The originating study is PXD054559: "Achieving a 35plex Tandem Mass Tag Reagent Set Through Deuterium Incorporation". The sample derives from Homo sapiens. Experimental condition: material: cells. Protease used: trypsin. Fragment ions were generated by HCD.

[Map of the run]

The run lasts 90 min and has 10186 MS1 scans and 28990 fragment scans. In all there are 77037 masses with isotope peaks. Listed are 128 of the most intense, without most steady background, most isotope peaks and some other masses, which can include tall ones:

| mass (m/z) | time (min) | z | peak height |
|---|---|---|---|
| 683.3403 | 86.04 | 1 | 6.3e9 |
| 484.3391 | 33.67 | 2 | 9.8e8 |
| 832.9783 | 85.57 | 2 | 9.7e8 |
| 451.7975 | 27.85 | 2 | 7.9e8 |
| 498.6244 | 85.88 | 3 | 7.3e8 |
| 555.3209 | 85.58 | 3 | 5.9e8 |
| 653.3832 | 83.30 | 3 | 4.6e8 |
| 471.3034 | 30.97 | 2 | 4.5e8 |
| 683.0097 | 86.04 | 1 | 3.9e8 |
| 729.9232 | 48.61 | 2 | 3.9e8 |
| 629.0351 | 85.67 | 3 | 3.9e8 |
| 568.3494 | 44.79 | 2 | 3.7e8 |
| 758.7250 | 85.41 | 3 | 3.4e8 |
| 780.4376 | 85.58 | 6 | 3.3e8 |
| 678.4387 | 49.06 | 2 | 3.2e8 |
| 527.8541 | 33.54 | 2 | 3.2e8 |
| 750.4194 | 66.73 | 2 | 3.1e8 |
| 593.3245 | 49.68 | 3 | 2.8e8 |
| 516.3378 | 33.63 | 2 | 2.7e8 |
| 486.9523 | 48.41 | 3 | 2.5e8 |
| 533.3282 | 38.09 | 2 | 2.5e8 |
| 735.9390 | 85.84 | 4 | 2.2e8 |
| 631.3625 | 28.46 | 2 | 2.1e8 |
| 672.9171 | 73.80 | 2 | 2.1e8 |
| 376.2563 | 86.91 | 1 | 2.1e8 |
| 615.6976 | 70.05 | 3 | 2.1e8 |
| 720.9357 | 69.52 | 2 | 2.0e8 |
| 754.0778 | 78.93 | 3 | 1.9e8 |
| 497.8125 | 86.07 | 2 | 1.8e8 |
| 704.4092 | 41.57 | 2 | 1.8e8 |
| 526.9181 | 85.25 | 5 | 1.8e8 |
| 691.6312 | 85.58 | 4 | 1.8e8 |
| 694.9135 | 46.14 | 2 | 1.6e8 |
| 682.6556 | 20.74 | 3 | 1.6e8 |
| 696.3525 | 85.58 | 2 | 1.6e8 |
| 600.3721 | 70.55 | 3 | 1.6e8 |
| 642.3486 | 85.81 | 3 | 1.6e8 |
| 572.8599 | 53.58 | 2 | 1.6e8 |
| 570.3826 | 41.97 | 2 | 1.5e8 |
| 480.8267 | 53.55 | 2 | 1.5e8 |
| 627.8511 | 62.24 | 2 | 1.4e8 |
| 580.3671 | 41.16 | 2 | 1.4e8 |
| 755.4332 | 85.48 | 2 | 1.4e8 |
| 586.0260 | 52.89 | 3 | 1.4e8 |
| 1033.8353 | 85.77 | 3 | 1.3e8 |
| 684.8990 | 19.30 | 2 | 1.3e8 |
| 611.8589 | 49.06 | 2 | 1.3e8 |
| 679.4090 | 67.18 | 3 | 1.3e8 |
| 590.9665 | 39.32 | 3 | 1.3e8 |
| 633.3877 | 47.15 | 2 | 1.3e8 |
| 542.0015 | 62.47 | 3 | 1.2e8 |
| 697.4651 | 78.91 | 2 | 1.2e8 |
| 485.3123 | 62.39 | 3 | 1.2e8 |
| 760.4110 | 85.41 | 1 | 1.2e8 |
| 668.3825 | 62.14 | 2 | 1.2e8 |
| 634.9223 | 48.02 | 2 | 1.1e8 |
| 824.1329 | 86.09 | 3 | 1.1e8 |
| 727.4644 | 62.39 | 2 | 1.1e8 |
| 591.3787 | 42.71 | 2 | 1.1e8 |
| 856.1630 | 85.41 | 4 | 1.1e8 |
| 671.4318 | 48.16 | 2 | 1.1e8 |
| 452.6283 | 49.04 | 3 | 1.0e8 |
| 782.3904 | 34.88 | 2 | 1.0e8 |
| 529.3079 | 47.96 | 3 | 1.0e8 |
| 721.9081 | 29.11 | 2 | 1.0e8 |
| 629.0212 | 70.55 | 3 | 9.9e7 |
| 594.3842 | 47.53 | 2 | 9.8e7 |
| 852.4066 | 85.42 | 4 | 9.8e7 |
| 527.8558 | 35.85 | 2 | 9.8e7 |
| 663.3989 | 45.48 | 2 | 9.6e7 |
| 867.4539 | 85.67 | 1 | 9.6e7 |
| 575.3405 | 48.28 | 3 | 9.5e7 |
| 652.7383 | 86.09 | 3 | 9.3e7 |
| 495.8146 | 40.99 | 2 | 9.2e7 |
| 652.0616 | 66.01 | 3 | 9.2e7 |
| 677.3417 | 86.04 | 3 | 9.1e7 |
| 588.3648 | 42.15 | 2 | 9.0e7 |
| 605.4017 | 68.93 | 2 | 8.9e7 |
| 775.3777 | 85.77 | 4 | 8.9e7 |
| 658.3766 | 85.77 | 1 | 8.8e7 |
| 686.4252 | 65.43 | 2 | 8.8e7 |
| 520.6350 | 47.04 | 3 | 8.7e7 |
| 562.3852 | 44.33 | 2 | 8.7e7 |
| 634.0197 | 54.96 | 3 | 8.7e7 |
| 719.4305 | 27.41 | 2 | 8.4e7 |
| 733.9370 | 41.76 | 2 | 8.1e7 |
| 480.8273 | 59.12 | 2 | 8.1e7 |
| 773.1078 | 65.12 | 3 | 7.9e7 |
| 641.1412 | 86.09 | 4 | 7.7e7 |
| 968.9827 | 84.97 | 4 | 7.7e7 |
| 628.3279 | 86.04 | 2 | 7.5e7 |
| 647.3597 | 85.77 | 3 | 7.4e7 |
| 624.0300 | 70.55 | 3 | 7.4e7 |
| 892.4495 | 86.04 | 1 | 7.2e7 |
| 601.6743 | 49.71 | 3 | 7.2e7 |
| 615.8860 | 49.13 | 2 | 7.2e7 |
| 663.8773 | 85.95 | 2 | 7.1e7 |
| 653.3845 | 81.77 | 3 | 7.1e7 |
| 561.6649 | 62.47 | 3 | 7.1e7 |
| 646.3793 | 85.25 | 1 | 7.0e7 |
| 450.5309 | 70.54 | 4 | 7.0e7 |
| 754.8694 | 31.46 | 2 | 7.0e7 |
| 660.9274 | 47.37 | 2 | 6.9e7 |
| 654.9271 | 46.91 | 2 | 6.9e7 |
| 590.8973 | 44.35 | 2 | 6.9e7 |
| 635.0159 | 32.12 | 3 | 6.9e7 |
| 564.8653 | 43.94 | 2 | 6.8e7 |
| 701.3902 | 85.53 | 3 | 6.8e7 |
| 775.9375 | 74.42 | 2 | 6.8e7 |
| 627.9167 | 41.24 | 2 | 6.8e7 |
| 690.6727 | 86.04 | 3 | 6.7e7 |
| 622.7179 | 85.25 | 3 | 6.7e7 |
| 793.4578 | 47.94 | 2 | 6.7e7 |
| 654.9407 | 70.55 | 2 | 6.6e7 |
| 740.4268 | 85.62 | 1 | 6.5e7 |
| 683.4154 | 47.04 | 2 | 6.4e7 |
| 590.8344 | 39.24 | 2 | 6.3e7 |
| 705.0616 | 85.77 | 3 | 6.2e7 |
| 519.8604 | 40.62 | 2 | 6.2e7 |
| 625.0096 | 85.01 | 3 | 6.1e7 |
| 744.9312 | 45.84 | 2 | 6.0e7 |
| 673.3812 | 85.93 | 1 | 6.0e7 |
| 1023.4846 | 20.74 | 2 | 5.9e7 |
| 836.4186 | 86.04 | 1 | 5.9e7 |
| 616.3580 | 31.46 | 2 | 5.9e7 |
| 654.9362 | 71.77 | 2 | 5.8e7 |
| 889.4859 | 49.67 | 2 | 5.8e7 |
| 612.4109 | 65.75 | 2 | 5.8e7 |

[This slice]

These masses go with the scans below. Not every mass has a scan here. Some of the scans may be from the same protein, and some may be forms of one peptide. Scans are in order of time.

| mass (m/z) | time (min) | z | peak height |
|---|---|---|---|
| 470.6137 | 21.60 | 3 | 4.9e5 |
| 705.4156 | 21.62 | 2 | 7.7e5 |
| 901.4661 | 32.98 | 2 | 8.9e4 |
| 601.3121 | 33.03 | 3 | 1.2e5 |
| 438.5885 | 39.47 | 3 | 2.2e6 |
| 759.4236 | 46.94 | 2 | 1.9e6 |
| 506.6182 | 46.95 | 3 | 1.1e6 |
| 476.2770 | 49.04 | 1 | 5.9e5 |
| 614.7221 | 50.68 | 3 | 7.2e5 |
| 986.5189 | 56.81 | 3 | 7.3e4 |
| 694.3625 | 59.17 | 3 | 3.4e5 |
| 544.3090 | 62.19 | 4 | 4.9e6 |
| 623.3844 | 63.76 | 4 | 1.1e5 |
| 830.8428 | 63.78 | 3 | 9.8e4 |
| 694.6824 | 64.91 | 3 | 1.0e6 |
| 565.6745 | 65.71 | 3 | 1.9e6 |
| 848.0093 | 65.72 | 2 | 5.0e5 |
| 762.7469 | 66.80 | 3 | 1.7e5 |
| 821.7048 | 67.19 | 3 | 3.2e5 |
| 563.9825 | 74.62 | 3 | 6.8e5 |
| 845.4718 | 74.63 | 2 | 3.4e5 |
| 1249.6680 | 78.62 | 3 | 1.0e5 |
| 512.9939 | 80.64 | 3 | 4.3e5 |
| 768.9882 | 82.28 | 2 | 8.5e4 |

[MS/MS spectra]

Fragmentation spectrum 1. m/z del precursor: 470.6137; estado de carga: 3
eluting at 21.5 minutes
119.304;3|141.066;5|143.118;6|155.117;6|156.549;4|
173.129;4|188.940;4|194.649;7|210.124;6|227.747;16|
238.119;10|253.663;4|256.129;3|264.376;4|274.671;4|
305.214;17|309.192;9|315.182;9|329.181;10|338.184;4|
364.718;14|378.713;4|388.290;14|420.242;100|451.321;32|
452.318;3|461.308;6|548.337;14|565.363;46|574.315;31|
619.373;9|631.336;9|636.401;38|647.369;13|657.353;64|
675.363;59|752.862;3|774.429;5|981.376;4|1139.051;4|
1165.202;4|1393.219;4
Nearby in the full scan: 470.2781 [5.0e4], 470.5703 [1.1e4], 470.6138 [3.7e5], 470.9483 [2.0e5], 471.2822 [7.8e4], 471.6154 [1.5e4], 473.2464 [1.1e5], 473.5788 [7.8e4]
Possible sequences:
1) (+304.21)-DPGTVANK(+304.21) - very high, 99%
From: Signal transducing adapter molecule 1 (STAM, Q92783)
Identified fragments: [(420.242, "b1"), (657.353, "b4-H2O"), (675.363, "b4"), (565.363, "y2"), (636.401, "y3"), (451.321, "y1"), (574.315, "b3"), (305.214, "intact tag"), (548.337, "y2-NH3"), (647.369, "a4"), (329.181, "int. GTVA"), (238.119, "int. PGT-H2O"), (619.373, "y3-NH3"), (774.429, "b5"), (274.671, "y2-NH3(2+)"), (256.129, "int. PGT")]

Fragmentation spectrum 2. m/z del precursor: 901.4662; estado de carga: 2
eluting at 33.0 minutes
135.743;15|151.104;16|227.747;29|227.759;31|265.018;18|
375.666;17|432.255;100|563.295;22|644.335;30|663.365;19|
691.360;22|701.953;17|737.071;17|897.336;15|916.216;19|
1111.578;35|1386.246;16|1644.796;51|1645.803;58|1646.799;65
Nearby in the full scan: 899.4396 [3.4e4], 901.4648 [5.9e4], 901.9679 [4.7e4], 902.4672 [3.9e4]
Possible sequences:
1) (+304.21)-EEQPLQEPDSGLR - high, 90%
From: Tumor suppressor candidate gene 1 protein (TUSC1, Q2TAM9)
Identified fragments: [(432.255, "y4"), (1111.578, "y10"), (644.335, "y6"), (563.295, "b2"), (691.360, "b3"), (663.365, "a3")]

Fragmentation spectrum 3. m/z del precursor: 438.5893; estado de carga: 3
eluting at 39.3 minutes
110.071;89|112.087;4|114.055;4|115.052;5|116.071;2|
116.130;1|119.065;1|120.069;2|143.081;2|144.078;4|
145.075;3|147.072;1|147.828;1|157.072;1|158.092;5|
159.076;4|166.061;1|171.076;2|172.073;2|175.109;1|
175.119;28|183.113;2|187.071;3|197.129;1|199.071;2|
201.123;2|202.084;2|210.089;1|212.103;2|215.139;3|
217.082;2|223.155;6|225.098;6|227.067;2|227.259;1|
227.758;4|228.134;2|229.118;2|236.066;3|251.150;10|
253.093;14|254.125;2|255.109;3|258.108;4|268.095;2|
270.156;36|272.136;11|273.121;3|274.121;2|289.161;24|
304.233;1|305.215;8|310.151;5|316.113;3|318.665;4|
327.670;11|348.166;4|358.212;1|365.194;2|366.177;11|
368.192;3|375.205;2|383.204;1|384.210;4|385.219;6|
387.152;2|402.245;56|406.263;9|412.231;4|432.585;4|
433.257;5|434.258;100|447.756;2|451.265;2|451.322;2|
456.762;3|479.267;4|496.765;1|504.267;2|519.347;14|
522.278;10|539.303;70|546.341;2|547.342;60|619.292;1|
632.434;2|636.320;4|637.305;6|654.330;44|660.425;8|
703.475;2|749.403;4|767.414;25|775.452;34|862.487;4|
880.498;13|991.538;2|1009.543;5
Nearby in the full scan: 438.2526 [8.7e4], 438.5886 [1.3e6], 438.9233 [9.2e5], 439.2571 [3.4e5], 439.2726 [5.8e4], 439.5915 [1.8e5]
Possible sequences:
1) (+304.21)-EILDHLNR - very high, 99%
From: Pleckstrin homology-like domain family B member 2 (PHLDB2, Q86SQ0)
Identified fragments: [(434.258, "b1"), (110.071, "imm H"), (539.303, "y4"), (547.342, "b2"), (402.245, "y3"), (654.330, "y5"), (270.156, "y4(2+)"), (775.452, "b4"), (175.119, "y1"), (767.414, "y6"), (289.161, "y2"), (253.093, "int. DH"), (519.347, "a2"), (880.498, "y7"), (327.670, "y5(2+)"), (272.136, "y2-NH3"), (366.177, "int. LDH"), (522.278, "y4-NH3"), (251.150, "int. HL"), (406.263, "a1"), (660.425, "b3"), (305.215, "intact tag"), (637.305, "y5-NH3"), (385.219, "y3-NH3"), (223.155, "int. HL-CO"), (225.098, "int. DH-CO"), (158.092, "y1-NH3"), (636.320, "y5-H2O"), (112.087, "imm R-NH3"), (862.487, "y7-H2O"), (749.403, "y6-H2O"), (384.210, "y6(2+)"), (318.665, "y5-H2O(2+)"), (432.585, "p-H2O(3+)"), (456.762, "b5(2+)"), (365.194, "int. HLN"), (228.134, "int. LN"), (201.123, "int. LD-CO"), (632.434, "a3"), (375.205, "y6-H2O(2+)"), (229.118, "int. LD"), (447.756, "b5-H2O(2+)")]

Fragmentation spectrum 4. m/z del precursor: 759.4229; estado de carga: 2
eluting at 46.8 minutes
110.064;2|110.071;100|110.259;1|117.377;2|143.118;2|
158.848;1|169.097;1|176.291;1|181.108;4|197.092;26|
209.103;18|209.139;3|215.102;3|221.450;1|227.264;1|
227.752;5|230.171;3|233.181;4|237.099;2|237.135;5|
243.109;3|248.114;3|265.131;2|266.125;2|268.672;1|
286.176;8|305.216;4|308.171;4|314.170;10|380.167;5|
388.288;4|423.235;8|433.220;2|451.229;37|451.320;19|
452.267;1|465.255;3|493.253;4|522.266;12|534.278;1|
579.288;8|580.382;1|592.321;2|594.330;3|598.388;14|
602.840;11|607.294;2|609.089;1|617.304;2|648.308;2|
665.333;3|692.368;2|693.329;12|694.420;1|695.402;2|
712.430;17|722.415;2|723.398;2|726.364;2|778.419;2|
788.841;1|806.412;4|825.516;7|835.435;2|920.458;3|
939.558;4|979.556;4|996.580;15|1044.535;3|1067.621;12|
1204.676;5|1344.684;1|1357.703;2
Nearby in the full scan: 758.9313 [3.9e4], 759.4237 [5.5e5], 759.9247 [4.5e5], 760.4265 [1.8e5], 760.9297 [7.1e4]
Possible sequences:
1) (+42.01)-TAVHAGNINFK(+304.21) - very high, 99%
From: Catenin alpha-1 (CTNNA1, P35221)
Identified fragments: [(110.071, "imm H"), (451.229, "b4"), (197.092, "b2-H2O"), (451.320, "y1"), (209.103, "int. HA"), (712.430, "y3"), (996.580, "y6"), (598.388, "y2"), (522.266, "b5"), (693.329, "b7"), (1067.621, "y7"), (602.840, "y8(2+)"), (314.170, "b3"), (286.176, "a3"), (423.235, "a4"), (579.288, "b6"), (825.516, "y4"), (380.167, "int. HAGN"), (237.135, "int. VH"), (1204.676, "y8"), (305.216, "intact tag"), (181.108, "int. HA-CO"), (979.556, "y6-NH3"), (308.171, "int. AVH"), (939.558, "y5"), (806.412, "b8"), (594.330, "y8-NH3(2+)"), (215.102, "b2"), (920.458, "b9"), (209.139, "int. VH-CO"), (665.333, "a7"), (243.109, "int. AGN"), (433.220, "b4-H2O"), (778.419, "a8"), (266.125, "int. HAG"), (695.402, "y3-NH3"), (694.420, "y3-H2O"), (580.382, "y2-H2O")]

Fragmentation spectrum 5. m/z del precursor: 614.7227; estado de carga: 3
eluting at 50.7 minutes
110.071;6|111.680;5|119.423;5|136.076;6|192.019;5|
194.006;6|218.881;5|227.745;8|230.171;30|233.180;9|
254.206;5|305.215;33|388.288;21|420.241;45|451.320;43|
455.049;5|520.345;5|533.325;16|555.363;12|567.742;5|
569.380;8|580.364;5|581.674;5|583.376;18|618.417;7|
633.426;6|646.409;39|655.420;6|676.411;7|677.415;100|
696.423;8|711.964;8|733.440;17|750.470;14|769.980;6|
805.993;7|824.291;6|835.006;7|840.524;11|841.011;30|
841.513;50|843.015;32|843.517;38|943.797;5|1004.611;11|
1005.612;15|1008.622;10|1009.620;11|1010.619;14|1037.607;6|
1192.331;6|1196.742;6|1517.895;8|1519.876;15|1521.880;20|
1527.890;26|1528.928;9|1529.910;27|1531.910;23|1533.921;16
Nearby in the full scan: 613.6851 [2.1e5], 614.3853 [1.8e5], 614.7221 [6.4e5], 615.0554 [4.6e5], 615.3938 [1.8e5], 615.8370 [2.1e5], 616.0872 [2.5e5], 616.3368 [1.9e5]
Possible sequences:
1) (+304.21)-DLLSK(+304.21)PEK(+304.21) - very high, 99%
From: RecQ-like DNA helicase BLM (BLM, P54132)
Identified fragments: [(677.415, "y3"), (420.241, "b1"), (451.320, "y1"), (646.409, "b3"), (305.215, "intact tag"), (583.376, "b5(2+)"), (733.440, "b4"), (533.325, "b2"), (555.363, "y4(2+)"), (711.964, "y7(2+)"), (696.423, "b7(2+)"), (618.417, "a3"), (1196.742, "y5"), (655.420, "y6(2+)"), (633.426, "int. LSK(+304.21)"), (580.364, "y2")]

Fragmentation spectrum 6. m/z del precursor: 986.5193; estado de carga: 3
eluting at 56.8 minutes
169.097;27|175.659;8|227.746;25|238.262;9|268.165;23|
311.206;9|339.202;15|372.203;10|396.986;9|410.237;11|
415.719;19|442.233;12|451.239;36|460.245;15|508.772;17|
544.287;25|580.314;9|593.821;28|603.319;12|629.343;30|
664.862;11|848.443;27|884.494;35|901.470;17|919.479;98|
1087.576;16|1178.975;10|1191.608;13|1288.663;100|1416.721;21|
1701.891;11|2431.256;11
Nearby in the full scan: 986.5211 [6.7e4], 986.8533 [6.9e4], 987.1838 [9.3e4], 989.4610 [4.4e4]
Possible sequences:
1) (+304.21)-ASGPSGSAPAVAAAAAQPGSYPALSAQAAR - high, 90%
From: Acetyl-coenzyme A synthetase 2-like, mitochondrial (ACSS1, Q9NUB1)
Identified fragments: [(1288.663, "y13"), (919.479, "b8"), (884.494, "y9"), (848.443, "b7"), (169.097, "int. AP"), (268.165, "int. PAV"), (1416.721, "y14"), (901.470, "b8-H2O"), (1087.576, "b10"), (339.202, "int. APAV"), (1191.608, "y12"), (603.319, "y6"), (410.237, "int. PAVAA")]

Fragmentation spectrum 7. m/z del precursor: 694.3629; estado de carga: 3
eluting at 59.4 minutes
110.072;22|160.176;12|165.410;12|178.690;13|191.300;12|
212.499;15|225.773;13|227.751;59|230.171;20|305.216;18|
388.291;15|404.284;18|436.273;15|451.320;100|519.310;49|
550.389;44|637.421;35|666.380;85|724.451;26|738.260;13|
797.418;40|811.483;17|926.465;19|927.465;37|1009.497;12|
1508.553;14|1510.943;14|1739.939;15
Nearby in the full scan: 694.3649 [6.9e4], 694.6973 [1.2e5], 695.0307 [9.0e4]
Possible sequences:
1) (+304.21)-VDFMETENSSSVK(+304.21) - very high, 99%
From: RecQ-like DNA helicase BLM (BLM, P54132)
Identified fragments: [(451.320, "y1"), (666.380, "b3"), (519.310, "b2"), (550.389, "y2"), (797.418, "b4"), (637.421, "y3"), (724.451, "y4"), (926.465, "b5"), (305.216, "intact tag"), (404.284, "b1"), (811.483, "y5"), (1009.497, "b6-H2O")]

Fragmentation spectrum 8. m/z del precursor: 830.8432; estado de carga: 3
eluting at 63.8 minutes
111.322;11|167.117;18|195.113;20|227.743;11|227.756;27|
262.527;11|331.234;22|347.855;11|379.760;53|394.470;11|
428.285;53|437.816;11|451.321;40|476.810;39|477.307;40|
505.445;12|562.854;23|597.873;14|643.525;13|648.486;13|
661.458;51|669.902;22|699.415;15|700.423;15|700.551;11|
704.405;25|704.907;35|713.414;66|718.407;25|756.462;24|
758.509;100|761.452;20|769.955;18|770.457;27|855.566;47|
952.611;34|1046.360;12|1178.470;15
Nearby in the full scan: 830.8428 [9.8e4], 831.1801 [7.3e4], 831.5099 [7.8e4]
Possible sequences:
1) (+304.21)-TK(+304.21)N(+0.98)GIAGSSLPPPPIK(+304.21) - very high, 98%
From: YTH domain-containing family protein 2 (YTHDF2, Q9Y5A9)
Identified fragments: [(758.509, "y4"), (713.414, "b9(2+)"), (379.760, "y4(2+)"), (428.285, "y5(2+)"), (661.458, "y3"), (855.566, "y5"), (477.307, "b3(2+)"), (451.321, "y1"), (476.810, "y6(2+)"), (704.907, "b9-NH3(2+)"), (952.611, "y6"), (770.457, "b10(2+)+i"), (704.405, "b9-H2O(2+)"), (331.234, "y3(2+)"), (669.902, "b8(2+)"), (195.113, "int. PP"), (761.452, "b10-NH3(2+)"), (769.955, "b10(2+)"), (167.117, "int. PP-CO"), (597.873, "b6(2+)")]

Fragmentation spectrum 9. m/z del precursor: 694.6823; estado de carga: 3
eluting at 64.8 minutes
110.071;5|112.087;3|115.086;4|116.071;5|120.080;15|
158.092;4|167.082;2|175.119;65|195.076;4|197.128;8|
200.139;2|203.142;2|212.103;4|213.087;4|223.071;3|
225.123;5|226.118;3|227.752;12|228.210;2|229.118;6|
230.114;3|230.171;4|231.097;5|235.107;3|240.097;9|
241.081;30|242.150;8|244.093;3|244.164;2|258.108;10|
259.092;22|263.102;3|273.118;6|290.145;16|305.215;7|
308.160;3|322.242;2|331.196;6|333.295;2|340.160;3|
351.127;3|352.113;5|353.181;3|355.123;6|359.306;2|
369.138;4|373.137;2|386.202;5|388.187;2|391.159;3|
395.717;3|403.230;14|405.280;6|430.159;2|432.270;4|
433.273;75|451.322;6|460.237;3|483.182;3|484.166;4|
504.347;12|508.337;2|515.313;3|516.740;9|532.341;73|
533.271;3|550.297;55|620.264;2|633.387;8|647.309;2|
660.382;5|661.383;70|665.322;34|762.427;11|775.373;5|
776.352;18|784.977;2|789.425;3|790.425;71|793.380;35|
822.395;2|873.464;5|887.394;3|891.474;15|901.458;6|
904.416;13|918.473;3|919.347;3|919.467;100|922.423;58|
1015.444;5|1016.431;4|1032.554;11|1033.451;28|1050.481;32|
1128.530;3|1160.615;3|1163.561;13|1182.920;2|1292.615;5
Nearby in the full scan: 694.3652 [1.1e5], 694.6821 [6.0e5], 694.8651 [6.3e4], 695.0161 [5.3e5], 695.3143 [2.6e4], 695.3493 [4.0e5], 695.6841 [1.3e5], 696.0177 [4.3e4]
Possible sequences:
1) (+304.21)-QVEEELQEQDFLDR - very high, 99%
From: Polyadenylate-binding protein-interacting protein 2B (PAIP2B, Q9ULR5)
Identified fragments: [(919.467, "b5"), (433.273, "b1"), (532.341, "b2"), (790.425, "b4"), (661.383, "b3"), (175.119, "y1"), (922.423, "y7"), (550.297, "y4"), (793.380, "y6"), (665.322, "y5"), (1050.481, "y8"), (241.081, "int. EE-H2O"), (1033.451, "y8-NH3"), (259.092, "int. EE"), (776.352, "y6-NH3"), (290.145, "y2"), (891.474, "a5"), (120.080, "imm F"), (403.230, "y3"), (1163.561, "y9"), (904.416, "y7-H2O"), (504.347, "a2"), (762.427, "a4"), (1032.554, "b6"), (258.108, "int. QE"), (516.740, "y8-H2O(2+)"), (240.097, "int. QE-H2O"), (242.150, "int. LQ"), (633.387, "a3"), (305.215, "intact tag"), (229.118, "int. VE"), (405.280, "a1"), (273.118, "y2-NH3"), (355.123, "int. EQD-H2O"), (901.458, "b5-H2O"), (231.097, "int. EE-CO"), (775.373, "y6-H2O"), (1292.615, "y10"), (386.202, "y3-NH3"), (158.092, "y1-NH3"), (515.313, "b2-NH3"), (112.087, "imm R-NH3"), (235.107, "int. DF-CO"), (533.271, "y4-NH3"), (1160.615, "b7"), (244.093, "int. QD"), (263.102, "int. DF"), (230.114, "int. QE-CO"), (391.159, "int. QDF"), (373.137, "int. EQD"), (388.187, "y6-H2O(2+)"), (647.309, "y5-H2O")]

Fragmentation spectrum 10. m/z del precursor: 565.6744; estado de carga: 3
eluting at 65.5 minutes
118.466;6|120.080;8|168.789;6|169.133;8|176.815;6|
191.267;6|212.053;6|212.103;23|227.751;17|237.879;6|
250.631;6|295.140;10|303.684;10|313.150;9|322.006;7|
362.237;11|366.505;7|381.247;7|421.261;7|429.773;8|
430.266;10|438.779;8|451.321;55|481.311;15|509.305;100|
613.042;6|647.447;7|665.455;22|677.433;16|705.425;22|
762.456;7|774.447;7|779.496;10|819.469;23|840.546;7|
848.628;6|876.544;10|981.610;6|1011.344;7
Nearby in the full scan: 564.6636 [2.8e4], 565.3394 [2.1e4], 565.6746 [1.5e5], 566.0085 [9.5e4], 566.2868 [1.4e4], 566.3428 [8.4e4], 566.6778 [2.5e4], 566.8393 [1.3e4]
Possible sequences:
1) (+304.21)-GFPVNPNTLK(+304.21) - very high, 99%
From: Pleckstrin homology-like domain family B member 2 (PHLDB2, Q86SQ0)
Identified fragments: [(509.305, "b2"), (451.321, "y1"), (212.103, "int. NP"), (819.469, "b5"), (665.455, "y3"), (705.425, "b4"), (677.433, "a4"), (481.311, "a2"), (362.237, "b1"), (295.140, "int. PNT-H2O"), (779.496, "y4"), (430.266, "y5-NH3(2+)"), (876.544, "y5"), (313.150, "int. PNT"), (120.080, "imm F"), (429.773, "y5-H2O(2+)"), (438.779, "y5(2+)"), (647.447, "y3-H2O"), (381.247, "y4-H2O(2+)")]

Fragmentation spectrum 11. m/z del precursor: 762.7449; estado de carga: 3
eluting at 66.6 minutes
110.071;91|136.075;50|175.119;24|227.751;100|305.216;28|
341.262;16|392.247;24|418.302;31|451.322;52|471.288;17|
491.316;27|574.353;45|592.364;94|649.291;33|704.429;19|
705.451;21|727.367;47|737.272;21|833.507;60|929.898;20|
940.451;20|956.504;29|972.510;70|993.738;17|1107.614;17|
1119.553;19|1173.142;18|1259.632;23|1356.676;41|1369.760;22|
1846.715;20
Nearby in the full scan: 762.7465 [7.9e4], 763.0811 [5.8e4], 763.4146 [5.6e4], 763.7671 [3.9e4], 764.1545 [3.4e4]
Possible sequences:
1) (+304.21)-SVTIQPPTGEPLLGNDSTR - very high, 99%
From: Vang-like protein 1 (VANGL1, Q8TAA9)
Identified fragments: [(592.364, "b3"), (972.510, "y9"), (833.507, "b5"), (727.367, "y14(2+)"), (574.353, "b3-H2O"), (1356.676, "y13"), (649.291, "y6"), (305.216, "intact tag"), (491.316, "b2"), (392.247, "b1"), (175.119, "y1"), (1259.632, "y12"), (705.451, "b4")]

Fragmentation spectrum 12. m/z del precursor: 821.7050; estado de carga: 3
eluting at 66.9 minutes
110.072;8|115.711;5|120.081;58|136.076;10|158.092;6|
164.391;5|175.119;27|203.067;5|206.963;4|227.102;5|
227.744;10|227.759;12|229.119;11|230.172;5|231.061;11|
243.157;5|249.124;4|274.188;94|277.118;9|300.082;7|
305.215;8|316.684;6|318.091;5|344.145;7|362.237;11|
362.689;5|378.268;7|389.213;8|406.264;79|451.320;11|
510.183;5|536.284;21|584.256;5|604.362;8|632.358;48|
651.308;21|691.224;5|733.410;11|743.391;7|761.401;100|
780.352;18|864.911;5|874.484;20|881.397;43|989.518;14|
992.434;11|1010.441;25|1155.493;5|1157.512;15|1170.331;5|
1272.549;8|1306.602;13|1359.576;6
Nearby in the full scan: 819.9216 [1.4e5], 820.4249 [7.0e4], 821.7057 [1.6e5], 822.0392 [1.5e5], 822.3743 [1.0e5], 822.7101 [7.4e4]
Possible sequences:
1) (+304.21)-TPEELDDSDFETEDFDVR - very high, 99%
From: Catenin alpha-1 (CTNNA1, P35221)
Identified fragments: [(761.401, "b4"), (274.188, "y2"), (406.264, "b1"), (120.081, "imm F"), (632.358, "b3"), (881.397, "y7"), (175.119, "y1"), (1010.441, "y8"), (536.284, "y4"), (651.308, "y5"), (874.484, "b5"), (780.352, "y6"), (1157.512, "y9"), (989.518, "b6"), (1306.602, "b9"), (733.410, "a4"), (992.434, "y8-H2O"), (229.119, "int. LD"), (231.061, "int. DD"), (277.118, "int. FE"), (389.213, "y3"), (305.215, "intact tag"), (1272.549, "y10"), (604.362, "a3"), (743.391, "b4-H2O"), (300.082, "int. DDS-H2O"), (344.145, "int. LDD"), (378.268, "a1"), (158.092, "y1-NH3"), (1359.576, "y11"), (584.256, "int. PEELD"), (203.067, "int. DS"), (227.102, "int. PE"), (318.091, "int. DDS"), (249.124, "int. FE-CO")]

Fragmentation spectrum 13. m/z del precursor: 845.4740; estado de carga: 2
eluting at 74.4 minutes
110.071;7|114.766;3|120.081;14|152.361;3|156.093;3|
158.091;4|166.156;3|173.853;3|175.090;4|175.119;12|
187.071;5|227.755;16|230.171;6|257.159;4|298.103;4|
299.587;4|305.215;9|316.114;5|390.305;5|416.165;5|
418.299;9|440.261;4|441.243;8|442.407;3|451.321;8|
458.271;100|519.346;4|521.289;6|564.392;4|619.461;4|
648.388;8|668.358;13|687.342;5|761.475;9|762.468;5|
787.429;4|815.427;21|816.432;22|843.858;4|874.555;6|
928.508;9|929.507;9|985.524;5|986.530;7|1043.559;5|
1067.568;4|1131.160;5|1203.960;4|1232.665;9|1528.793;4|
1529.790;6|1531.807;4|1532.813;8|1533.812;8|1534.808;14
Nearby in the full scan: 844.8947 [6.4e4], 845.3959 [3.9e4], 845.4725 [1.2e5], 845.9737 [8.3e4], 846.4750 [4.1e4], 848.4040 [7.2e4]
Possible sequences:
1) (+304.21)-LTELLENDPSVR - very high, 99%
From: Proton-coupled zinc antiporter SLC30A9, mitochondrial (SLC30A9, Q6PML9)
Identified fragments: [(458.271, "y4"), (175.119, "y1"), (761.475, "b4"), (1232.665, "b8"), (418.299, "b1"), (305.215, "intact tag"), (648.388, "b3"), (441.243, "y4-NH3"), (874.555, "b5"), (687.342, "y6"), (390.305, "a1"), (519.346, "b2"), (158.091, "y1-NH3"), (257.159, "y2-NH3"), (440.261, "y4-H2O")]

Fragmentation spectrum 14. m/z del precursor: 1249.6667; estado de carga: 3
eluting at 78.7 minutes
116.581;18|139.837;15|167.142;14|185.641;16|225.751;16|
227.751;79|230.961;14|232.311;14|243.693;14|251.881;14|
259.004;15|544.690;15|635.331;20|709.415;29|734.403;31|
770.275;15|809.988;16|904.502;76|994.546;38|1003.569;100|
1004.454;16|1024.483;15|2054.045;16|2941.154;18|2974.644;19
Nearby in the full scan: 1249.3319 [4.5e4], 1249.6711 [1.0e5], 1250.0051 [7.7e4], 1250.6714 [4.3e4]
Possible sequences:
1) (+304.21)-SNEVVAVPTNGTVNNVAQEPVNTLGDISGNK(+304.21) picked at isotope +1 - low, 40%
2) (+304.21)-SNEVVAVPTN(+0.98)GTVNNVAQEPVNTLGDISGNK(+304.21) - very low, 10%
Either deamidation, or the instrument picked a heavier isotope.
From: Protein PRRC2C (PRRC2C, Q9Y520), if the peptide is right
Identified fragments, taking the likeliest candidate: [(1003.569, "b7"), (904.502, "b6"), (994.546, "y7"), (734.403, "b4"), (709.415, "y4"), (635.331, "b3")]

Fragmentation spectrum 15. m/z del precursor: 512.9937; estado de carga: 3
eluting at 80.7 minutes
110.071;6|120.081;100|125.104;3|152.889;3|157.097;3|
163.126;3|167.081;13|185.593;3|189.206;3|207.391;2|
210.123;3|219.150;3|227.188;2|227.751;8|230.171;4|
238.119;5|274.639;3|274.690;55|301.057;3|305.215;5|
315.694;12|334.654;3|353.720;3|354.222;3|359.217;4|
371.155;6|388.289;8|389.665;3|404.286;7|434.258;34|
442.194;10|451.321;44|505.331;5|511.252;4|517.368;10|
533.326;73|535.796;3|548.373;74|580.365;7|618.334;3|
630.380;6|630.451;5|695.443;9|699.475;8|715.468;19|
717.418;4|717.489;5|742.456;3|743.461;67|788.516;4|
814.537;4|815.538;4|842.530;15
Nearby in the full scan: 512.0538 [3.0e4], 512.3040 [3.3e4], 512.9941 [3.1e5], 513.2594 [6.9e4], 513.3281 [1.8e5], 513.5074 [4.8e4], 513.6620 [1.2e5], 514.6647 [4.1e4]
Possible sequences:
1) (+304.21)-EVPLVFPK(+304.21) - very high, 99%
From: Acyl-coenzyme A thioesterase 9, mitochondrial (ACOT9, Q9Y305)
Identified fragments: [(120.081, "imm F"), (548.373, "y2"), (533.326, "b2"), (743.461, "b4"), (274.690, "y2(2+)"), (451.321, "y1"), (434.258, "b1"), (715.468, "a4"), (842.530, "b5"), (695.443, "y3"), (630.380, "b3"), (505.331, "a2"), (305.215, "intact tag"), (815.538, "a5+i"), (814.537, "a5")]

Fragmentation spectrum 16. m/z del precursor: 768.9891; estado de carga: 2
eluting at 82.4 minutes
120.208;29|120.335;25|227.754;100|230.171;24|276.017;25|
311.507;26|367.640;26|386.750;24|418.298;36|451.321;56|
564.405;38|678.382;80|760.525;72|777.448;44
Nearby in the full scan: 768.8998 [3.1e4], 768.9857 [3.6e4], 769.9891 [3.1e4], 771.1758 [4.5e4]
Possible sequences:
1) (+304.21)-IMEVPVIK(+304.21) - high, 90%
From: Protein ECT2 (ECT2, Q9H8V3)
Identified fragments: [(678.382, "b3"), (760.525, "y4"), (451.321, "y1"), (777.448, "b4"), (564.405, "y2"), (418.298, "b1")]

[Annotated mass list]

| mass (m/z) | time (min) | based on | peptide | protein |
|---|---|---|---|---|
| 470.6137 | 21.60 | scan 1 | (+304.21)-DPGTVANK(+304.21) | STAM |
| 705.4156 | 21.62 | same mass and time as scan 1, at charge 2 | (+304.21)-DPGTVANK(+304.21) | STAM |
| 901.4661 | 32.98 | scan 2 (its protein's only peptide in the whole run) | (+304.21)-EEQPLQEPDSGLR | TUSC1 (rests on one peptide) |
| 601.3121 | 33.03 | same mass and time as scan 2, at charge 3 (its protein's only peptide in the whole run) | (+304.21)-EEQPLQEPDSGLR | TUSC1 (rests on one peptide) |
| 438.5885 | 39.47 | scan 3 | (+304.21)-EILDHLNR | PHLDB2 |
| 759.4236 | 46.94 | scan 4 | (+42.01)-TAVHAGNINFK(+304.21) | CTNNA1 |
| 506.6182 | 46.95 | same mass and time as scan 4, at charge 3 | (+42.01)-TAVHAGNINFK(+304.21) | CTNNA1 |
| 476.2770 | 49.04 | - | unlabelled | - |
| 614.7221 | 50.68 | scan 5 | (+304.21)-DLLSK(+304.21)PEK(+304.21) | BLM |
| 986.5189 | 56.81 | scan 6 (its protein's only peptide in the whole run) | (+304.21)-ASGPSGSAPAVAAAAAQPGSYPALSAQAAR | ACSS1 (rests on one peptide) |
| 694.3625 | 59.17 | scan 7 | (+304.21)-VDFMETENSSSVK(+304.21) | BLM |
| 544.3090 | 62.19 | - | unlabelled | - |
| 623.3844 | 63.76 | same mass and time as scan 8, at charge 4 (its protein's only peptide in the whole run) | (+304.21)-TK(+304.21)N(+0.98)GIAGSSLPPPPIK(+304.21) | YTHDF2 (rests on one peptide) |
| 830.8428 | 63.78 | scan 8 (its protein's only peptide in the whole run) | (+304.21)-TK(+304.21)N(+0.98)GIAGSSLPPPPIK(+304.21) | YTHDF2 (rests on one peptide) |
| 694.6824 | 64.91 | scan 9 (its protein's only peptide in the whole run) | (+304.21)-QVEEELQEQDFLDR | PAIP2B (rests on one peptide) |
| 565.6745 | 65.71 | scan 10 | (+304.21)-GFPVNPNTLK(+304.21) | PHLDB2 |
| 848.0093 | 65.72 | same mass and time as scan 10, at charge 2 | (+304.21)-GFPVNPNTLK(+304.21) | PHLDB2 |
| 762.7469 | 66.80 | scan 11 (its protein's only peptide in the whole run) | (+304.21)-SVTIQPPTGEPLLGNDSTR | VANGL1 (rests on one peptide) |
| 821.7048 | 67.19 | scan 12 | (+304.21)-TPEELDDSDFETEDFDVR | CTNNA1 |
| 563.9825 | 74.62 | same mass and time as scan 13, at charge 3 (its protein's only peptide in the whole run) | (+304.21)-LTELLENDPSVR | SLC30A9 (rests on one peptide) |
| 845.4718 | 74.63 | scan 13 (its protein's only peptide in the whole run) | (+304.21)-LTELLENDPSVR | SLC30A9 (rests on one peptide) |
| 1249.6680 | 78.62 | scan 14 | (+304.21)-SNEVVAVPTNGTVNNVAQEPVNTLGDISGNK(+304.21) picked at isotope +1 (only a guess) | PRRC2C, if the peptide is right |
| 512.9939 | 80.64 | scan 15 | (+304.21)-EVPLVFPK(+304.21) | ACOT9 |
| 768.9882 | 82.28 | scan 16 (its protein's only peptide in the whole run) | (+304.21)-IMEVPVIK(+304.21) | ECT2 (rests on one peptide) |

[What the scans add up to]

- Scans 3 and 10: 2 peptides of Pleckstrin homology-like domain family B member 2 (PHLDB2, Q86SQ0). These scans cover residues 645-652 and 819-828 of its 1253 residues.
- Scans 4 and 12: 2 peptides of Catenin alpha-1 (CTNNA1, P35221). These scans cover residues 2-12 and 634-651 of its 906 residues.
- Scans 5 and 7: 2 peptides of RecQ-like DNA helicase BLM (BLM, P54132). These scans cover residues 340-347 and 1187-1199 of its 1417 residues.